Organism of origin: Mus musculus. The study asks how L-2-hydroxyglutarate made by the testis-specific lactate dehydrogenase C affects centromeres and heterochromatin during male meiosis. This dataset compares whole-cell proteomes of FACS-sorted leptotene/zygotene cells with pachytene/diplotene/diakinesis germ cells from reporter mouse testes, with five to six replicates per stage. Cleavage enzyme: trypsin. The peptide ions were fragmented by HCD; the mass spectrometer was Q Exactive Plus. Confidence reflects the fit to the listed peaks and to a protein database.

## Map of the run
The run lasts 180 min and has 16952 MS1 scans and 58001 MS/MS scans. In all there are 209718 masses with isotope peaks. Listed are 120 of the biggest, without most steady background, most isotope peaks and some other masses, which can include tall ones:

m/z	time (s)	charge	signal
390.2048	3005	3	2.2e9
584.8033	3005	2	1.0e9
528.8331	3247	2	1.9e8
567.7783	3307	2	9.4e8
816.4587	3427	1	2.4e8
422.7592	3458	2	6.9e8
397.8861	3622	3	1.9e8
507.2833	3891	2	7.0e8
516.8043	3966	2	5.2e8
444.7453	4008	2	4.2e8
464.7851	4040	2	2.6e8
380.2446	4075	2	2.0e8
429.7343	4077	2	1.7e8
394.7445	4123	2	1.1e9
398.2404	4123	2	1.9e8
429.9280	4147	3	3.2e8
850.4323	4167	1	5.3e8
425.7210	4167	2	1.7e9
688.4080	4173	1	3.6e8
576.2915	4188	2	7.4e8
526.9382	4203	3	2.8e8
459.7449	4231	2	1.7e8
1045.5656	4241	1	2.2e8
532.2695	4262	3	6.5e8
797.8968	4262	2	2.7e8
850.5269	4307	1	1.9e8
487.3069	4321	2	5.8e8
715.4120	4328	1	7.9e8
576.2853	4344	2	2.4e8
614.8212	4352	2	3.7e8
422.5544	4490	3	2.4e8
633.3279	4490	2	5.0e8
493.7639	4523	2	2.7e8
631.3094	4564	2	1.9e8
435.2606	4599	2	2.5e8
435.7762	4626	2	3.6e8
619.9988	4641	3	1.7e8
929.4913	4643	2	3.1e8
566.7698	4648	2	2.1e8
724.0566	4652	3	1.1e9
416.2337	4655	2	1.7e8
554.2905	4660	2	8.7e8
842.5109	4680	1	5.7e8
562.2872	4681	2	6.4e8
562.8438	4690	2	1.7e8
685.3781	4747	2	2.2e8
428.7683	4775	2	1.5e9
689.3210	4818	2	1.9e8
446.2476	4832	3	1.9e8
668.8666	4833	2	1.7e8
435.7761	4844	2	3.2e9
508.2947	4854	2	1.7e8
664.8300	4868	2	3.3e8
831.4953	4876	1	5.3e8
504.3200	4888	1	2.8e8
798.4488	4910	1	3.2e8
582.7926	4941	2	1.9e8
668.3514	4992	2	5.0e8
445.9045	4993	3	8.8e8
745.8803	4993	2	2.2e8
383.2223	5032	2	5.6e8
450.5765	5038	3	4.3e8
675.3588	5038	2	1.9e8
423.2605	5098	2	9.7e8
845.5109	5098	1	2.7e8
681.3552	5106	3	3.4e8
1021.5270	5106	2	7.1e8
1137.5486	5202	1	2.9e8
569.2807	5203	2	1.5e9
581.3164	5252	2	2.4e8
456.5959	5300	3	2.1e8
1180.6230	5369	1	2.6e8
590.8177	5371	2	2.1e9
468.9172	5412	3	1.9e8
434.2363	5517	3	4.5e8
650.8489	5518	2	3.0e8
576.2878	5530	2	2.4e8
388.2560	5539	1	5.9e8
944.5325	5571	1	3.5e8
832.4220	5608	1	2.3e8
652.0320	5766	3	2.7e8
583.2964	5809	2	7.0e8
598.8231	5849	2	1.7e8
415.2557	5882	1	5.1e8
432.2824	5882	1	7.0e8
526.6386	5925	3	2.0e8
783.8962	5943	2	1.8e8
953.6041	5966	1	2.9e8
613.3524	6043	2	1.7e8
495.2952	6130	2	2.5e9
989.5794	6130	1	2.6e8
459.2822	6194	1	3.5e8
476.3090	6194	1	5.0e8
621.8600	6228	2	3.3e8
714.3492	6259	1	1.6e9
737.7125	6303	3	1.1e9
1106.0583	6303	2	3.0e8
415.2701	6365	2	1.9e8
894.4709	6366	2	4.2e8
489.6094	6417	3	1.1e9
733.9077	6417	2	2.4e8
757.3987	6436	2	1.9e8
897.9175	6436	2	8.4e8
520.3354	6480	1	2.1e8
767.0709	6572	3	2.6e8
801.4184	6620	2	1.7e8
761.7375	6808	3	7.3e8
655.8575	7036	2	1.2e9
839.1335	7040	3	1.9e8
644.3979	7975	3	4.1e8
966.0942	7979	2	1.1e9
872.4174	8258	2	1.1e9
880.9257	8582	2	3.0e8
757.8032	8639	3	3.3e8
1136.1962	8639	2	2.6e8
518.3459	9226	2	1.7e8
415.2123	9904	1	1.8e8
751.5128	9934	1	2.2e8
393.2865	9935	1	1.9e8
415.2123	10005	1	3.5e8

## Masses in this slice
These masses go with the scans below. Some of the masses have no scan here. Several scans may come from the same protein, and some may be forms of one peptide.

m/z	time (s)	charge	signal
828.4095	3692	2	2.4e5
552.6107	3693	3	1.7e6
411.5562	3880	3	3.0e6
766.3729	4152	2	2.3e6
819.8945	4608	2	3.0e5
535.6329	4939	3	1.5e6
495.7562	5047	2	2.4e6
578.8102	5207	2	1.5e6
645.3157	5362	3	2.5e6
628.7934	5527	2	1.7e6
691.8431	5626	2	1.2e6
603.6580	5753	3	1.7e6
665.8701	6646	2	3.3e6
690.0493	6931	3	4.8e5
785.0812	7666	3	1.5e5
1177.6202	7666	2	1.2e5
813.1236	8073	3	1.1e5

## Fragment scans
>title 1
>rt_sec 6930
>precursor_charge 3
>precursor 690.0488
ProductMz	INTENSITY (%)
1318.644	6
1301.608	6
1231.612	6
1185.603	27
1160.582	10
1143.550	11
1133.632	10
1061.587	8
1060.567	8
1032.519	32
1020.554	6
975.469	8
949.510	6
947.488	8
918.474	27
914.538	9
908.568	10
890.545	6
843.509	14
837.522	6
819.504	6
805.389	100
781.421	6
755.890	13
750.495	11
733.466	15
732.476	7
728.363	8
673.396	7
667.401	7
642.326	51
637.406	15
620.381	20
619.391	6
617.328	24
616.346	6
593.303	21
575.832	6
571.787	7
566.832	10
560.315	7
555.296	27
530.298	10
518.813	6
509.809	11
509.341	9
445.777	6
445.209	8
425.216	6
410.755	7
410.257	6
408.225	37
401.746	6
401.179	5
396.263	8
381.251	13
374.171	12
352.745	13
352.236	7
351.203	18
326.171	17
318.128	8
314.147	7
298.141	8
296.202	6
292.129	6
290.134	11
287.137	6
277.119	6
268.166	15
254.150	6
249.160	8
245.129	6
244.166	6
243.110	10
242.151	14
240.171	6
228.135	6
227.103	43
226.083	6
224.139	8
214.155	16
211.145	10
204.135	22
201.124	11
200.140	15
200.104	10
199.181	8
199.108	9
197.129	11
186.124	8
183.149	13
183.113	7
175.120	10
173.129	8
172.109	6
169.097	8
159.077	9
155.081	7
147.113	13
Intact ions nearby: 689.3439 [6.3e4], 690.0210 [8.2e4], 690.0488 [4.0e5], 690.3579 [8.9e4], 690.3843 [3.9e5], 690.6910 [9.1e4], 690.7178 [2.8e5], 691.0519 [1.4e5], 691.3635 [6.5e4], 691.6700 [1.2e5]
Matched peaks: 147.113 -> y1 | 204.135 -> y2 | 351.203 -> y3 | 408.225 -> y4 | 555.296 -> y5 | 642.326 -> y6 | 805.389 -> y7 | 918.474 -> y8 | 1032.519 -> y9 | 1160.582 -> y10 | 1231.612 -> y11 | 1318.644 -> y12 | 242.151 -> b2 | 637.406 -> b6 | 750.495 -> b7 | 837.522 -> b8 | 518.813 -> b10(2+) | 575.832 -> b11(2+) | 186.124 -> y2-H2O | 1143.550 -> y10-NH3 | 571.787 -> y10-H2O(2+) | 224.139 -> b2-H2O | 352.236 -> b3-H2O | 254.150 -> b5-NH3(2+) | 619.391 -> b6-H2O | 620.381 -> b6-NH3 | 732.476 -> b7-H2O | 733.466 -> b7-NH3 | 819.504 -> b8-H2O | 410.257 -> b8-H2O(2+) | 410.755 -> b8-NH3(2+) | 890.545 -> b9-H2O | 445.777 -> b9-H2O(2+) | 509.809 -> b10-H2O(2+) | 1133.632 -> b11-NH3 | 566.832 -> b11-H2O(2+) | 214.155 -> a2 | 155.081 -> internal PG | 159.077 -> internal SA | 172.109 -> internal AQ-CO | 173.129 -> internal IS-CO | 183.113 -> internal IS-H2O | 200.104 -> internal AQ | 200.140 -> internal NI-CO | 201.124 -> internal IS | 228.135 -> internal NI | 243.110 -> internal QN | 268.166 -> internal PGI | 287.137 -> internal SAQ | 292.129 -> internal SFG | 314.147 -> internal AQN | 381.251 -> internal PGII | 396.263 -> internal LKPG | 401.179 -> internal SAQN
Best candidate: QLKPGIISAQNIYSFGFGK (0.99)

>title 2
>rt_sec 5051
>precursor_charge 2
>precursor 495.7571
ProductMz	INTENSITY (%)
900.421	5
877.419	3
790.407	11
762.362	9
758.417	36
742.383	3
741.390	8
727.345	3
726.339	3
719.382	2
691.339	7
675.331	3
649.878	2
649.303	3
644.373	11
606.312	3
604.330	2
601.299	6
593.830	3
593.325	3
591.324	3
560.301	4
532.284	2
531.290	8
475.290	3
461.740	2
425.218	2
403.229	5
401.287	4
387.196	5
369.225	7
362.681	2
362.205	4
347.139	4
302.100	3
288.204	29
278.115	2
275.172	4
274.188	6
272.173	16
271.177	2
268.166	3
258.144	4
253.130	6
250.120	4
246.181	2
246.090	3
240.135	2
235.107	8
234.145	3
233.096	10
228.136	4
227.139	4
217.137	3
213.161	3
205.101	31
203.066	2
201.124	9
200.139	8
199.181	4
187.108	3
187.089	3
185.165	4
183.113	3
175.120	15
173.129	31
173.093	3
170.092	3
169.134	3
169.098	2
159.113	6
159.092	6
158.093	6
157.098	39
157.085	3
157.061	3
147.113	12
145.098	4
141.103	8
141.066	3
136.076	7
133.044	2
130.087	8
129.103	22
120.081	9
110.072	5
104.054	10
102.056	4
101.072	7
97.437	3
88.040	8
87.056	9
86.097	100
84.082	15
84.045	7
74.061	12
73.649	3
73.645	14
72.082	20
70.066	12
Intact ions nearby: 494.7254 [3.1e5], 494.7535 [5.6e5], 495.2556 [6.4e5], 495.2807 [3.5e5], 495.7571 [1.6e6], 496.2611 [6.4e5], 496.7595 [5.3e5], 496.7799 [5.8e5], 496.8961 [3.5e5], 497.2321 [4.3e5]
Matched peaks: 175.120 -> y1 | 288.204 -> y2 | 403.229 -> y3 | 531.290 -> y4 | 644.373 -> y5 | 758.417 -> y6 | 233.096 -> b2 | 347.139 -> b3 | 158.093 -> y1-NH3 | 271.177 -> y2-NH3 | 741.390 -> y6-NH3 | 74.061 -> a1 | 205.101 -> a2 | 84.045 -> Imm-Q-NH3 | 86.097 -> Imm-L/I | 87.056 -> Imm-N | 88.040 -> Imm-D | 101.072 -> Imm-Q | 104.054 -> Imm-M
Best candidate: TMNLQDIR (0.99)

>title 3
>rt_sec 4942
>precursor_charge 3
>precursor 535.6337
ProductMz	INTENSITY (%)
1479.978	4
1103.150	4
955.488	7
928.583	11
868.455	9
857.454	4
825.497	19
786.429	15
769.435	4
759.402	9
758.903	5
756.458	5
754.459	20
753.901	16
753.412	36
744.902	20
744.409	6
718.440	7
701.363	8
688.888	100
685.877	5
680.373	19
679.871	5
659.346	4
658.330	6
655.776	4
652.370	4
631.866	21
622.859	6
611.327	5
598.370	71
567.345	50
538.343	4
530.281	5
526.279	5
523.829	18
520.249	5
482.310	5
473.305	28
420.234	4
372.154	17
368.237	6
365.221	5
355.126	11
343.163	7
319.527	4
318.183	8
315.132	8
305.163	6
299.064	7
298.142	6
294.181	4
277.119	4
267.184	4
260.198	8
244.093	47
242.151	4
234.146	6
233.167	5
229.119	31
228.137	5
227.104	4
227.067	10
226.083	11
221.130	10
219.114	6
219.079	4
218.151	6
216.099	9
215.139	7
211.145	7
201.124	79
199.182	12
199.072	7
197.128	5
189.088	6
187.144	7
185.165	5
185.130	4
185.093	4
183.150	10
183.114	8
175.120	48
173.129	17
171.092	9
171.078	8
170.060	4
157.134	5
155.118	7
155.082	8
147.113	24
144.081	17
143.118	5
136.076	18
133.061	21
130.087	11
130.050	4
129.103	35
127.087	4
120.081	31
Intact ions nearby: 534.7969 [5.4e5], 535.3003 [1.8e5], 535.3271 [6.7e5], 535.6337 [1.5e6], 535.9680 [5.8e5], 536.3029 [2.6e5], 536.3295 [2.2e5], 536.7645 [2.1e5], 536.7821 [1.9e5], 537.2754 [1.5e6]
Matched peaks: 175.120 -> y1 | 482.310 -> y4 | 368.237 -> y6(2+) | 473.305 -> y8(2+) | 523.829 -> y9(2+) | 567.345 -> y10(2+) | 631.866 -> y11(2+) | 688.888 -> y12(2+) | 753.412 -> y13(2+) | 229.119 -> b2 | 343.163 -> b3 | 659.346 -> b12(2+) | 718.440 -> y6-NH3 | 928.583 -> y8-NH3 | 622.859 -> y11-H2O(2+) | 680.373 -> y12-NH3(2+) | 744.409 -> y13-H2O(2+) | 744.902 -> y13-NH3(2+) | 201.124 -> a2
Best candidate: VENESTPLPRPPIR (0.99)

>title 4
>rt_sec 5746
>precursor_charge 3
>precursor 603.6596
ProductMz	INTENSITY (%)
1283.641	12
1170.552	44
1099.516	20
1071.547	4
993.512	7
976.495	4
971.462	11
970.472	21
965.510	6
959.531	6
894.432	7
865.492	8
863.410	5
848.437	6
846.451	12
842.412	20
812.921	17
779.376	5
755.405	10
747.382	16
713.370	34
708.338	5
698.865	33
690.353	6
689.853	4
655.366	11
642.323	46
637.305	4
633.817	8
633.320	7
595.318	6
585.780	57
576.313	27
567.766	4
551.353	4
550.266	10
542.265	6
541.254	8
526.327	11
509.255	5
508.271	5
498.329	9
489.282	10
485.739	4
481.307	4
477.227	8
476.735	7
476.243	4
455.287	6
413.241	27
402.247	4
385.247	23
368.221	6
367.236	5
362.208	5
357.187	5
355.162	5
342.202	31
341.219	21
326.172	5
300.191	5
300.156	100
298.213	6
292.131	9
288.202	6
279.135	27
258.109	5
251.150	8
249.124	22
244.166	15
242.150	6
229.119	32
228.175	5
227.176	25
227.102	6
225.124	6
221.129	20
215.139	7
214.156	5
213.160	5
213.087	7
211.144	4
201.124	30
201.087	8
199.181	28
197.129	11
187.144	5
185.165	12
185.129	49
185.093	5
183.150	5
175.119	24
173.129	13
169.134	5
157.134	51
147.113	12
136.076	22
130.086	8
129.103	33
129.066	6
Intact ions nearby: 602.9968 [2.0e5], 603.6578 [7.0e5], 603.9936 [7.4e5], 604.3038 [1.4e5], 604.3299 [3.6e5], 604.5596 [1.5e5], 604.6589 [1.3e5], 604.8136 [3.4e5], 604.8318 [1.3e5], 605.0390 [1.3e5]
Matched peaks: 175.119 -> y1 | 288.202 -> y2 | 402.247 -> y3 | 489.282 -> y4 | 576.313 -> y5 | 713.370 -> y6 | 357.187 -> y6(2+) | 842.412 -> y7 | 970.472 -> y8 | 485.739 -> y8(2+) | 1099.516 -> y9 | 550.266 -> y9(2+) | 1170.552 -> y10 | 585.780 -> y10(2+) | 1283.641 -> y11 | 642.323 -> y11(2+) | 698.865 -> y12(2+) | 755.405 -> y13(2+) | 812.921 -> y14(2+) | 848.437 -> y15(2+) | 185.129 -> b2 | 300.156 -> b3 | 413.241 -> b4 | 526.327 -> b5 | 476.735 -> y8-H2O(2+) | 477.227 -> y8-NH3(2+) | 541.254 -> y9-H2O(2+) | 633.320 -> y11-H2O(2+) | 689.853 -> y12-H2O(2+) | 690.353 -> y12-NH3(2+) | 157.134 -> a2 | 385.247 -> a4 | 498.329 -> a5 | 199.181 -> internal LL-CO | 201.087 -> internal AE | 201.124 -> internal DL-CO | 227.176 -> internal LL | 229.119 -> internal DL | 258.109 -> internal EQ | 298.213 -> internal LIA | 342.202 -> internal DLL | 455.287 -> internal DLLI | 633.817 -> y11-H2O(2+) 13C
Best candidate: LADLLIAEQEHSSNLR (0.99)

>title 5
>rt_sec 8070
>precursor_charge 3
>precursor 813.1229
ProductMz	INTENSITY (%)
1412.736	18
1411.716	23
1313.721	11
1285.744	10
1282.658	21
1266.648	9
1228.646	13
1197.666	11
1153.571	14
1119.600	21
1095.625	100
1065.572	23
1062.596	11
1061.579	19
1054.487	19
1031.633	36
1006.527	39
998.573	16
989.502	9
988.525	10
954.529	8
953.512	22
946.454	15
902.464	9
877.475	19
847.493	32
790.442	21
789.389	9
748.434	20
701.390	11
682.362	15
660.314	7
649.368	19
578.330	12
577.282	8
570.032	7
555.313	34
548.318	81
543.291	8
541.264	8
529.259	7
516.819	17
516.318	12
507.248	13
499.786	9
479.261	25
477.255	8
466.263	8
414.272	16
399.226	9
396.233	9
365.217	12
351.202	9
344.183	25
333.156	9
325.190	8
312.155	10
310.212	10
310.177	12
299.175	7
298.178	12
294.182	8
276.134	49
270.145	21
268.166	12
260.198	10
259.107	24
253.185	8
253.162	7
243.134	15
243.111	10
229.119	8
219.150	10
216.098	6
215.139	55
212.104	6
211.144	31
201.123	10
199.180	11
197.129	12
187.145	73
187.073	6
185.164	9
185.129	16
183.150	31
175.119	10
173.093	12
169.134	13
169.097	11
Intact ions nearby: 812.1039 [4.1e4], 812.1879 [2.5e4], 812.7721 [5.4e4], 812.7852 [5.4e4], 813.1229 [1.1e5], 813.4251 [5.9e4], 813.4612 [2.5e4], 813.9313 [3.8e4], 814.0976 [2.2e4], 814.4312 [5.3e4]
Matched peaks: 260.198 -> y2 | 414.272 -> y4 | 998.573 -> y9 | 499.786 -> y9(2+) | 1095.625 -> y10 | 548.318 -> y10(2+) | 276.134 -> b2 | 543.291 -> b5 | 1065.572 -> b11 | 1228.646 -> b12 | 1031.633 -> y10-CH4SO | 516.318 -> y10-CH4SO(2+) | 259.107 -> b2-NH3 | 268.166 -> internal PAV | 294.182 -> internal PPV | 298.178 -> internal PSL | 325.190 -> internal PAVG | 351.202 -> internal VGPP | 466.263 -> internal PPSLA | 682.362 -> internal PPVM[+15.9949]QL | 516.819 -> y10-CH4SO(2+) 13C
Best candidate: FQPAVGPPSLAYLPPVM[+15.9949]QLPGLK picked at isotope +1 (0.90)

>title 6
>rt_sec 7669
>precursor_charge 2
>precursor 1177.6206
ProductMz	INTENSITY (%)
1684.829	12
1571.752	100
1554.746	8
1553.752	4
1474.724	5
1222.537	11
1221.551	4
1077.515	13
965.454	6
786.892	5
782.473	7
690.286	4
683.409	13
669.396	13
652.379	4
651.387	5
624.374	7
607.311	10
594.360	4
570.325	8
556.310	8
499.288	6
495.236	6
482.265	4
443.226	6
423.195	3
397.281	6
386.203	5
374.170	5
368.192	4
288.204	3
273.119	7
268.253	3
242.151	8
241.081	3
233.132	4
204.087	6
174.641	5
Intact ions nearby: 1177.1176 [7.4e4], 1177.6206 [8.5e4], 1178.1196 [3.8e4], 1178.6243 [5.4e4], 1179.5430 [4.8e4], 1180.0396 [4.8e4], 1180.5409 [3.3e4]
Matched peaks: 607.311 -> y5 | 1077.515 -> y10 | 1474.724 -> y13 | 1571.752 -> y14 | 1684.829 -> y15 | 443.226 -> b5 | 556.310 -> b6 | 669.396 -> b7 | 782.473 -> b8 | 1553.752 -> y14-H2O | 1554.746 -> y14-NH3 | 651.387 -> b7-H2O | 652.379 -> b7-NH3 | 242.151 -> internal QL | 273.119 -> internal SGQ | 374.170 -> internal PFE | 386.203 -> internal SGQL | 495.236 -> internal PPWN
Best candidate: AVSGQLLLPPWNPQSSAPFESK picked at isotope +1 (0.85)

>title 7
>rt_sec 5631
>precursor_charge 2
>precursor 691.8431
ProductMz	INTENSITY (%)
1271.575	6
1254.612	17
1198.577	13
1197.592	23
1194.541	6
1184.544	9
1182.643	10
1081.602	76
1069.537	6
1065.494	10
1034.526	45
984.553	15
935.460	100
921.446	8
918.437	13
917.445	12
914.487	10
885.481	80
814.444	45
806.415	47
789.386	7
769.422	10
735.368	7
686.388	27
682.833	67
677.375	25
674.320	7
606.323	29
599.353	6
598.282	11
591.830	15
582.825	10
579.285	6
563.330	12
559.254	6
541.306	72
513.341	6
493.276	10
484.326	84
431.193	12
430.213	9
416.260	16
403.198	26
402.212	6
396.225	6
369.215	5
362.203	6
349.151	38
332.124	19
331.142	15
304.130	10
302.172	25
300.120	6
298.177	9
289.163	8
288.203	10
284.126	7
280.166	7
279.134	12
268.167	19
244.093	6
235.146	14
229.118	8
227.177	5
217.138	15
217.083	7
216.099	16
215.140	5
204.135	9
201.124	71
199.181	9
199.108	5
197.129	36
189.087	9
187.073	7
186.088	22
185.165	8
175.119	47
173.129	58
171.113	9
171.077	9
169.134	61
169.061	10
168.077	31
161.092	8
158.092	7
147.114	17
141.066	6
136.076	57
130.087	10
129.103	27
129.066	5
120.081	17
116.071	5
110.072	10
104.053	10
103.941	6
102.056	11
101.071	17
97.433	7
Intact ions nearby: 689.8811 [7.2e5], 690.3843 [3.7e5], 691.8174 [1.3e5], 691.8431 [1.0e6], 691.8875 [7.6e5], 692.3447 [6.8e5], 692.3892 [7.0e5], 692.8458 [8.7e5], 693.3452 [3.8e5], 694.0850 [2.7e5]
Matched peaks: 175.119 -> y1 | 288.203 -> y2 | 416.260 -> y3 | 563.330 -> y4 | 677.375 -> y5 | 806.415 -> y6 | 935.460 -> y7 | 1034.526 -> y8 | 1197.592 -> y9 | 1254.612 -> y10 | 186.088 -> b2 | 349.151 -> b3 | 789.386 -> y6-NH3 | 917.445 -> y7-H2O | 918.437 -> y7-NH3 | 168.077 -> b2-H2O | 169.061 -> b2-NH3 | 331.142 -> b3-H2O | 332.124 -> b3-NH3 | 430.213 -> b4-H2O | 431.193 -> b4-NH3 | 559.254 -> b5-H2O | 101.071 -> a1 | 158.092 -> a2 | 682.833 -> precursor-H2O(2+) | 102.056 -> Imm-E | 120.081 -> Imm-F | 136.076 -> Imm-Y
Best candidate: QGYVEENFQIR (0.99)

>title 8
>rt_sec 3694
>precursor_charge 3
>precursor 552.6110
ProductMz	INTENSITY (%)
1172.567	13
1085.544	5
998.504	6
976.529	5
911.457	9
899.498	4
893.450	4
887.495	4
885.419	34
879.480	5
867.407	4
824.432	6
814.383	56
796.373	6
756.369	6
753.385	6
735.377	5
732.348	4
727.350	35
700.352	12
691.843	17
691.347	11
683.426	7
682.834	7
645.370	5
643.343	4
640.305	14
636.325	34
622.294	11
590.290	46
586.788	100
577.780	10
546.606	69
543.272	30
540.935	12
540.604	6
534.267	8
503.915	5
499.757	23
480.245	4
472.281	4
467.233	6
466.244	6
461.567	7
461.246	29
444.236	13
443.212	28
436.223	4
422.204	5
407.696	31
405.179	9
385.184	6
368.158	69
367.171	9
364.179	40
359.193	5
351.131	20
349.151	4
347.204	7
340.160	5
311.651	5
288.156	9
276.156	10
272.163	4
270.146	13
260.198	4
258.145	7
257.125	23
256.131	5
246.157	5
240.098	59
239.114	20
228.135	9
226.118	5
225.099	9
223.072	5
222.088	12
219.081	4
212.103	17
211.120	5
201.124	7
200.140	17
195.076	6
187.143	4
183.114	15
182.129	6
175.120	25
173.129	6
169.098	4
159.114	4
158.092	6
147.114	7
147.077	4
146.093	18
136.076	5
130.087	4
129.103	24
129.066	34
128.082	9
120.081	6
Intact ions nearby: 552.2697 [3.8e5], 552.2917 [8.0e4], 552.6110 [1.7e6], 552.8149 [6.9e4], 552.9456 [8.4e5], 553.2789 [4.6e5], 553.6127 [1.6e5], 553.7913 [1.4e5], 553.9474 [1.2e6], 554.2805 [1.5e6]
Matched peaks: 175.120 -> y1 | 246.157 -> y2 | 347.204 -> y3 | 461.246 -> y4 | 590.290 -> y5 | 727.350 -> y6 | 364.179 -> y6(2+) | 814.383 -> y7 | 407.696 -> y7(2+) | 885.419 -> y8 | 443.212 -> y8(2+) | 998.504 -> y9 | 499.757 -> y9(2+) | 1085.544 -> y10 | 543.272 -> y10(2+) | 1172.567 -> y11 | 586.788 -> y11(2+) | 636.325 -> y12(2+) | 700.352 -> y13(2+) | 257.125 -> b2 | 385.184 -> b3 | 158.092 -> y1-NH3 | 796.373 -> y7-H2O | 867.407 -> y8-H2O | 534.267 -> y10-H2O(2+) | 577.780 -> y11-H2O(2+) | 691.347 -> y13-H2O(2+) | 691.843 -> y13-NH3(2+) | 239.114 -> b2-H2O | 240.098 -> b2-NH3 | 367.171 -> b3-H2O | 368.158 -> b3-NH3 | 466.244 -> b4-H2O | 640.305 -> b6-H2O | 753.385 -> b7-H2O | 824.432 -> b8-H2O | 911.457 -> b9-H2O | 732.348 -> b14-H2O(2+) | 546.606 -> precursor-H2O(3+) | 173.129 -> internal SL-CO | 183.114 -> internal SL-H2O | 200.140 -> internal QV-CO | 201.124 -> internal SL | 225.099 -> internal SH | 228.135 -> internal QV | 270.146 -> internal SSL-H2O | 272.163 -> internal SLA | 288.156 -> internal SSL | 359.193 -> internal SSLA
Best candidate: QQQVSSLASHENTAR (0.99)

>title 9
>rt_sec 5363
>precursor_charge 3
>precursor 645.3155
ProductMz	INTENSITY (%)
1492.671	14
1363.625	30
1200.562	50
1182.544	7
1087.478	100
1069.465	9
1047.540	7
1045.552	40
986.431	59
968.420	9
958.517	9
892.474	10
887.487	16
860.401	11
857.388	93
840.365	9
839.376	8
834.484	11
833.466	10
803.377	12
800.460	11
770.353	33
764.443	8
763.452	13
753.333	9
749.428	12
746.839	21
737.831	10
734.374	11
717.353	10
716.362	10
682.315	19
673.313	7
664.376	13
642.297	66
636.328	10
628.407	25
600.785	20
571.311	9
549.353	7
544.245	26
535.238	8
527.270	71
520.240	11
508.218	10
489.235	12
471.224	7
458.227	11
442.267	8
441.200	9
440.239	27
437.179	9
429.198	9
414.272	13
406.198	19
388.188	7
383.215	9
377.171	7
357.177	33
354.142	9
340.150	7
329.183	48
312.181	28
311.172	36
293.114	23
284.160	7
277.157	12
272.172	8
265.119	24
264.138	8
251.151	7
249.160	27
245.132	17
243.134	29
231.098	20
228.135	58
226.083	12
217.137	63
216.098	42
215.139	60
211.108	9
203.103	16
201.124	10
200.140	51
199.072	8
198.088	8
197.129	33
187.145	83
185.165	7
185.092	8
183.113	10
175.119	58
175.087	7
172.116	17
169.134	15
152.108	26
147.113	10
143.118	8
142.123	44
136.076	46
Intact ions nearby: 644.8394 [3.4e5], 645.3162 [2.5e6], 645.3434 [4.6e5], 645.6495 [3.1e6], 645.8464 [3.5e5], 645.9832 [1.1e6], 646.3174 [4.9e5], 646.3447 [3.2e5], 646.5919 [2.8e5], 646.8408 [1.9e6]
Matched peaks: 175.119 -> y1 | 312.181 -> y2 | 383.215 -> y3 | 440.239 -> y4 | 527.270 -> y5 | 264.138 -> y5(2+) | 642.297 -> y6 | 770.353 -> y7 | 857.388 -> y8 | 429.198 -> y8(2+) | 986.431 -> y9 | 1087.478 -> y10 | 544.245 -> y10(2+) | 1200.562 -> y11 | 600.785 -> y11(2+) | 1363.625 -> y12 | 682.315 -> y12(2+) | 1492.671 -> y13 | 746.839 -> y13(2+) | 803.377 -> y14(2+) | 860.401 -> y15(2+) | 215.139 -> b2 | 329.183 -> b3 | 442.267 -> b4 | 571.311 -> b5 | 734.374 -> b6 | 753.333 -> y7-NH3 | 377.171 -> y7-NH3(2+) | 839.376 -> y8-H2O | 840.365 -> y8-NH3 | 968.420 -> y9-H2O | 1069.465 -> y10-H2O | 535.238 -> y10-H2O(2+) | 1182.544 -> y11-H2O | 673.313 -> y12-H2O(2+) | 737.831 -> y13-H2O(2+) | 197.129 -> b2-H2O | 311.172 -> b3-H2O | 716.362 -> b6-H2O | 717.353 -> b6-NH3 | 187.145 -> a2 | 414.272 -> a4 | 198.088 -> internal TN-H2O | 200.140 -> internal NL-CO | 203.103 -> internal TE-CO | 216.098 -> internal TN | 228.135 -> internal NL | 231.098 -> internal TE | 243.134 -> internal LE | 249.160 -> internal YL-CO | 265.119 -> internal EY-CO | 277.157 -> internal YL | 293.114 -> internal EY | 357.177 -> internal NLE | 388.188 -> internal LEY-H2O | 406.198 -> internal LEY | 458.227 -> internal TNLE | 520.240 -> internal NLEY | 136.076 -> Imm-Y
Best candidate: LTNLEYLTESQDSGAHR (0.99)

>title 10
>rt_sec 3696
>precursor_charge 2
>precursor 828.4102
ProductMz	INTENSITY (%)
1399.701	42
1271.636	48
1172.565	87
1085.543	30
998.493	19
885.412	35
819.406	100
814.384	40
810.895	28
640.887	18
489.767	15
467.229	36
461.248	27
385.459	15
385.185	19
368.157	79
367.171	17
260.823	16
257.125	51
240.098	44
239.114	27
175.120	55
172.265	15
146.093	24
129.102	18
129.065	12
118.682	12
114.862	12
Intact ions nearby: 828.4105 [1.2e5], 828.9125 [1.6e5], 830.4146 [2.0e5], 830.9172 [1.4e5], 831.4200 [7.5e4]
The same neutral mass as scan 8, at another charge and at about the same time. Shared peaks include that scan's b3, y1, y4, y7, y8, y9, y10 and y11.
Matched peaks: 175.120 -> y1 | 461.248 -> y4 | 814.384 -> y7 | 885.412 -> y8 | 998.493 -> y9 | 1085.543 -> y10 | 1172.565 -> y11 | 1271.636 -> y12 | 1399.701 -> y13 | 257.125 -> b2 | 385.185 -> b3 | 239.114 -> b2-H2O | 240.098 -> b2-NH3 | 367.171 -> b3-H2O | 368.157 -> b3-NH3 | 467.229 -> b4-NH3 | 819.406 -> precursor-H2O(2+)
Best candidate: QQQVSSLASHENTAR (0.99)

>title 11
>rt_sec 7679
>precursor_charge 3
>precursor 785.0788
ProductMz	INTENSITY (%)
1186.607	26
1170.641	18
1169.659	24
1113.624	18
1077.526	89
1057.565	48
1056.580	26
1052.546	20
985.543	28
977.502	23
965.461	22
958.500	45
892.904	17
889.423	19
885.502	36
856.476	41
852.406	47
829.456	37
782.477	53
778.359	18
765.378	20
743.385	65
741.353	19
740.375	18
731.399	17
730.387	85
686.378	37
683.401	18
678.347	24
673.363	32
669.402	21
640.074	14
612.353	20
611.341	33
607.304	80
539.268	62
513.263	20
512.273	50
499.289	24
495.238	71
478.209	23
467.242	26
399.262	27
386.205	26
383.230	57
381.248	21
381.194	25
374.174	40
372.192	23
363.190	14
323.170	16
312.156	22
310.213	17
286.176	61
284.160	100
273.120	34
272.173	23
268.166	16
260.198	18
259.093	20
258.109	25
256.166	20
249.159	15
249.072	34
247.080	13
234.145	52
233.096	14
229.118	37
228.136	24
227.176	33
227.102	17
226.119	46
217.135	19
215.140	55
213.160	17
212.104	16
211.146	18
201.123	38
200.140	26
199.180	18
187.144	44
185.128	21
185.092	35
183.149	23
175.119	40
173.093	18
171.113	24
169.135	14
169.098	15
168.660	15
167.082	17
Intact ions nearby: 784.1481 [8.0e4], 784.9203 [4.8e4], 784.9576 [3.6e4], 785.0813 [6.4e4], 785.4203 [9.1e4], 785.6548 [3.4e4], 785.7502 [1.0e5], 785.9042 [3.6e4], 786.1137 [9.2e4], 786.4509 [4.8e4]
Matched peaks: 234.145 -> y2 | 363.190 -> y3 | 607.304 -> y5 | 678.347 -> y6 | 765.378 -> y7 | 852.406 -> y8 | 1077.526 -> y10 | 539.268 -> y10(2+) | 171.113 -> b2 | 669.402 -> b7 | 782.477 -> b8 | 173.093 -> y3-H2O(2+)
Best candidate: AVSGQLLLPPWNPQSSAPFESK (0.90)

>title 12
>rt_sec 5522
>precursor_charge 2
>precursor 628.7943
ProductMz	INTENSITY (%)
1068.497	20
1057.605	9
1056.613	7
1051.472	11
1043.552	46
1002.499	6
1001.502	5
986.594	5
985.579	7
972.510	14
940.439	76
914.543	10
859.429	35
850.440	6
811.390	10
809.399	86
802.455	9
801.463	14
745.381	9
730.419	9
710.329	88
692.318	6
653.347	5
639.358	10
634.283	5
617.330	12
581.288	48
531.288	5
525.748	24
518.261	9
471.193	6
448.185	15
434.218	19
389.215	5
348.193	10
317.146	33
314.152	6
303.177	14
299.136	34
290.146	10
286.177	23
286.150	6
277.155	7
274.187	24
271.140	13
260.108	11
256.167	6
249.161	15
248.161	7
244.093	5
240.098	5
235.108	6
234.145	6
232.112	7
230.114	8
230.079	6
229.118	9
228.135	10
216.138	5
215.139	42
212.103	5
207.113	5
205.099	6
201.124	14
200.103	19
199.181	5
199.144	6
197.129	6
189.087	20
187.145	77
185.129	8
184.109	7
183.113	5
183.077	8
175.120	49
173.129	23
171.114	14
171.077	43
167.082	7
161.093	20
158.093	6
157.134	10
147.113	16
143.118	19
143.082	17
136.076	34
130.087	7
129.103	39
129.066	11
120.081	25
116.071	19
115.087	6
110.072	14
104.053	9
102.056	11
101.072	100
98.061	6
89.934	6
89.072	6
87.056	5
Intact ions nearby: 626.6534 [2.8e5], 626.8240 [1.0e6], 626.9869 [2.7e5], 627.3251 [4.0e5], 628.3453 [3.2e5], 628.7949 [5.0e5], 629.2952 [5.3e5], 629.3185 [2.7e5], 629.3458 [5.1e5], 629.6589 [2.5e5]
Matched peaks: 175.120 -> y1 | 303.177 -> y2 | 434.218 -> y3 | 581.288 -> y4 | 710.329 -> y5 | 809.399 -> y6 | 940.439 -> y7 | 1068.497 -> y8 | 189.087 -> b2 | 317.146 -> b3 | 448.185 -> b4 | 158.093 -> y1-NH3 | 286.150 -> y2-NH3 | 692.318 -> y5-H2O | 1051.472 -> y8-NH3 | 525.748 -> y8-H2O(2+) | 171.077 -> b2-H2O | 299.136 -> b3-H2O | 161.093 -> a2 | 101.072 -> Imm-Q | 102.056 -> Imm-E | 104.053 -> Imm-M | 120.081 -> Imm-F
Best candidate: STQMVEFMQR (0.99)

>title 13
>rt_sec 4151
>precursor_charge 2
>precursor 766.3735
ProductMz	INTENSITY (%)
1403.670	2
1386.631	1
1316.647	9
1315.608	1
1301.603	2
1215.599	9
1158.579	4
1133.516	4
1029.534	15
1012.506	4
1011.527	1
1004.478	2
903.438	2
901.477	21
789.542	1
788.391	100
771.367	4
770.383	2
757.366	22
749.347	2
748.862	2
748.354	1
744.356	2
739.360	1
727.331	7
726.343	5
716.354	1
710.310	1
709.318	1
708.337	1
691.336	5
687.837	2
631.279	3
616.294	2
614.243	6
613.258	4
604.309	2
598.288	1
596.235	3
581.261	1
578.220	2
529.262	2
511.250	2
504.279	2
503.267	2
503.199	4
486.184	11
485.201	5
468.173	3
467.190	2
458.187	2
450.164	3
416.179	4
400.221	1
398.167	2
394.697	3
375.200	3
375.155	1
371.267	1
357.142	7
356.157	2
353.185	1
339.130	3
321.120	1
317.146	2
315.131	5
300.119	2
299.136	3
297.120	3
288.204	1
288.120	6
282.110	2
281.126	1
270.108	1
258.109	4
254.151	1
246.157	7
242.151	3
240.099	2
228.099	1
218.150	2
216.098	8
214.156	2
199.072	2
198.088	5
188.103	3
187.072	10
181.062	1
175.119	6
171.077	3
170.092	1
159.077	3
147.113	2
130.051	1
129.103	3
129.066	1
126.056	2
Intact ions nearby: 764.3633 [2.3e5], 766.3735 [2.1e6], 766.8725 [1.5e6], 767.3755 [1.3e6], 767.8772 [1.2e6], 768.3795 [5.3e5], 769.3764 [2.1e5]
Matched peaks: 175.119 -> y1 | 246.157 -> y2 | 375.200 -> y3 | 604.309 -> y5 | 691.336 -> y6 | 788.391 -> y7 | 394.697 -> y7(2+) | 901.477 -> y8 | 1029.534 -> y9 | 1158.579 -> y10 | 1215.599 -> y11 | 1316.647 -> y12 | 1403.670 -> y13 | 216.098 -> b2 | 317.146 -> b3 | 744.356 -> b7 | 770.383 -> y7-H2O | 771.367 -> y7-NH3 | 1011.527 -> y9-H2O | 1012.506 -> y9-NH3 | 198.088 -> b2-H2O | 199.072 -> b2-NH3 | 299.136 -> b3-H2O | 300.119 -> b3-NH3 | 356.157 -> b4-H2O | 357.142 -> b4-NH3 | 485.201 -> b5-H2O | 486.184 -> b5-NH3 | 613.258 -> b6-H2O | 614.243 -> b6-NH3 | 726.343 -> b7-H2O | 727.331 -> b7-NH3 | 188.103 -> a2 | 716.354 -> a7 | 757.366 -> precursor-H2O(2+) | 187.072 -> internal GE | 214.156 -> internal QL-CO | 240.099 -> internal EQ-H2O | 242.151 -> internal QL | 258.109 -> internal EQ | 270.108 -> internal TGE-H2O | 288.120 -> internal TGE | 297.120 -> internal GEQ-H2O | 315.131 -> internal GEQ | 375.155 -> internal STGE | 416.179 -> internal TGEQ
Best candidate: QSTGEQLPSTQEAR (0.99)
Probably mixed in: ASLQETHFDSAQAK/2 at m/z 766.87, with 147.113 -> y1 | 159.077 -> b2 | 218.150 -> y2 | 400.221 -> b4 | 504.279 -> y5 | 529.262 -> b5 | 903.438 -> y8 | 1004.478 -> y9 | 1386.631 -> b13

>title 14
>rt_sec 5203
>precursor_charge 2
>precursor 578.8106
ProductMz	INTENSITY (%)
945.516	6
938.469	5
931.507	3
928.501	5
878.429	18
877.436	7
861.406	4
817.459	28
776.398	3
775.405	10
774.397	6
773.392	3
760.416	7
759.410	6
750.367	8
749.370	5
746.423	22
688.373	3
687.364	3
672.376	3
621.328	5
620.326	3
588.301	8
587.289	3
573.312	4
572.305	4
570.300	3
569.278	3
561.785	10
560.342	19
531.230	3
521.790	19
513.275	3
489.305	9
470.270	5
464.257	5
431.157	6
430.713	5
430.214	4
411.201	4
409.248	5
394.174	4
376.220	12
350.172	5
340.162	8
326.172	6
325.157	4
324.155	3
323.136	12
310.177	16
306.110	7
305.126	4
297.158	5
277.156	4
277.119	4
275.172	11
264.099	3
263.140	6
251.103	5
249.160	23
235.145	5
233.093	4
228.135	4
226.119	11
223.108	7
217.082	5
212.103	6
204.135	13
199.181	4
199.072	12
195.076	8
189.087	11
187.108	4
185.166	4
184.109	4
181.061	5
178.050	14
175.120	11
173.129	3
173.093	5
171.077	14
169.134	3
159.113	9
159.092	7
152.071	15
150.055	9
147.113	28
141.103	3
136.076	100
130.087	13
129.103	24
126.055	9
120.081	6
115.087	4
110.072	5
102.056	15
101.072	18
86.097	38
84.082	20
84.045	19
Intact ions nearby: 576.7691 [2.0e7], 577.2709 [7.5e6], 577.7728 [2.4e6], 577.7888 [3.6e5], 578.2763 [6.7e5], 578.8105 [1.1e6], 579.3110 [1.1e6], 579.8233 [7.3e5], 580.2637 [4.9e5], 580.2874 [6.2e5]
Matched peaks: 147.113 -> y1 | 204.135 -> y2 | 275.172 -> y3 | 376.220 -> y4 | 489.305 -> y5 | 560.342 -> y6 | 746.423 -> y7 | 817.459 -> y8 | 945.516 -> y9 | 521.790 -> y10(2+) | 212.103 -> b2 | 340.162 -> b3 | 411.201 -> b4 | 129.103 -> y1-H2O | 130.087 -> y1-NH3 | 187.108 -> y2-NH3 | 464.257 -> y9-H2O(2+) | 513.275 -> y10-NH3(2+) | 195.076 -> b2-NH3 | 323.136 -> b3-NH3 | 394.174 -> b4-NH3 | 184.109 -> a2 | 570.300 -> precursor-NH3(2+) | 297.158 -> internal PQA | 84.045 -> Imm-Q-NH3 | 84.082 -> Imm-K-NH3 | 86.097 -> Imm-L/I | 101.072 -> Imm-Q | 159.092 -> Imm-W
Best candidate: NPQAWALTAGK (0.99)

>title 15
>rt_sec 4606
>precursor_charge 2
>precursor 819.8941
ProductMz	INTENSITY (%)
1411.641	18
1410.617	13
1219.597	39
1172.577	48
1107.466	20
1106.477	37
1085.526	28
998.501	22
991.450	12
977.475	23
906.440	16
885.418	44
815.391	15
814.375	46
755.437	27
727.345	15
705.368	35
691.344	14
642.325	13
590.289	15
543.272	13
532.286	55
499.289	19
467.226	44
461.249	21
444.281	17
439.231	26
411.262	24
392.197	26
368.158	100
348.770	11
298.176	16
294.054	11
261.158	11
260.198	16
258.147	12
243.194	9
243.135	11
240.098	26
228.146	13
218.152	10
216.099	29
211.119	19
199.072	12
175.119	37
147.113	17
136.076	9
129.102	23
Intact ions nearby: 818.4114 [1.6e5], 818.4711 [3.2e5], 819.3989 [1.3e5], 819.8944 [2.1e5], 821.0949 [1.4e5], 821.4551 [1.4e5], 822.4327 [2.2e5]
Against scan 10, the neutral mass is about 17.03 Da lighter. Recurring here: that scan's y1, y4, y7, y8, y9, y10 and y11. Shifted by that mass: scan 10's b2 to 240.098, b3 to 368.158.
Matched peaks: 175.119 -> y1 | 461.249 -> y4 | 590.289 -> y5 | 727.345 -> y6 | 814.375 -> y7 | 885.418 -> y8 | 998.501 -> y9 | 1085.526 -> y10 | 543.272 -> y10(2+) | 1172.577 -> y11 | 240.098 -> b2 | 368.158 -> b3 | 467.226 -> b4 | 228.146 -> y2-H2O | 691.344 -> y13-H2O(2+) | 439.231 -> a4 | 216.099 -> internal NT
Best candidate: [-17.0265]-QQQVSSLASHENTAR (0.90)

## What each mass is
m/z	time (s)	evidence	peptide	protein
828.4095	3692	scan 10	QQQVSSLASHENTAR	Tex14
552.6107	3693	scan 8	QQQVSSLASHENTAR	Tex14
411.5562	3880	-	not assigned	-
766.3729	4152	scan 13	QSTGEQLPSTQEAR	Tex14
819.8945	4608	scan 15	[-17.0265]-QQQVSSLASHENTAR	Tex14
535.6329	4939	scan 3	VENESTPLPRPPIR	Tex14
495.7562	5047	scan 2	TMNLQDIR	Tex14
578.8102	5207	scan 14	NPQAWALTAGK	Tex14
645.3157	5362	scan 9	LTNLEYLTESQDSGAHR	Tex14
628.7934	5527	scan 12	STQMVEFMQR	Tex14
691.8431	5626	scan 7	QGYVEENFQIR	Tex14
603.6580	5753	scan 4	LADLLIAEQEHSSNLR	Tex14
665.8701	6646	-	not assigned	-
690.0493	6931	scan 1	QLKPGIISAQNIYSFGFGK	Tex14
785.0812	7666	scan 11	AVSGQLLLPPWNPQSSAPFESK	Tex14
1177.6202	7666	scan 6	AVSGQLLLPPWNPQSSAPFESK picked at isotope +1	Tex14
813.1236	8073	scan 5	FQPAVGPPSLAYLPPVM[+15.9949]QLPGLK picked at isotope +1	Tex14

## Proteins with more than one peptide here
- Scans 1, 2, 3, 4, 5, 6, 7, 8, 9, 10, 11, 12, 13, 14 and 15: 12 peptides of Inactive serine/threonine-protein kinase TEX14 (Tex14, Q7M6U3). These scans cover residues 124-134, 137-146, 194-212, 282-297, 386-402, 494-501, 786-808, 876-889, 939-974, 1077-1087 and 1301-1315 of its 1450 residues.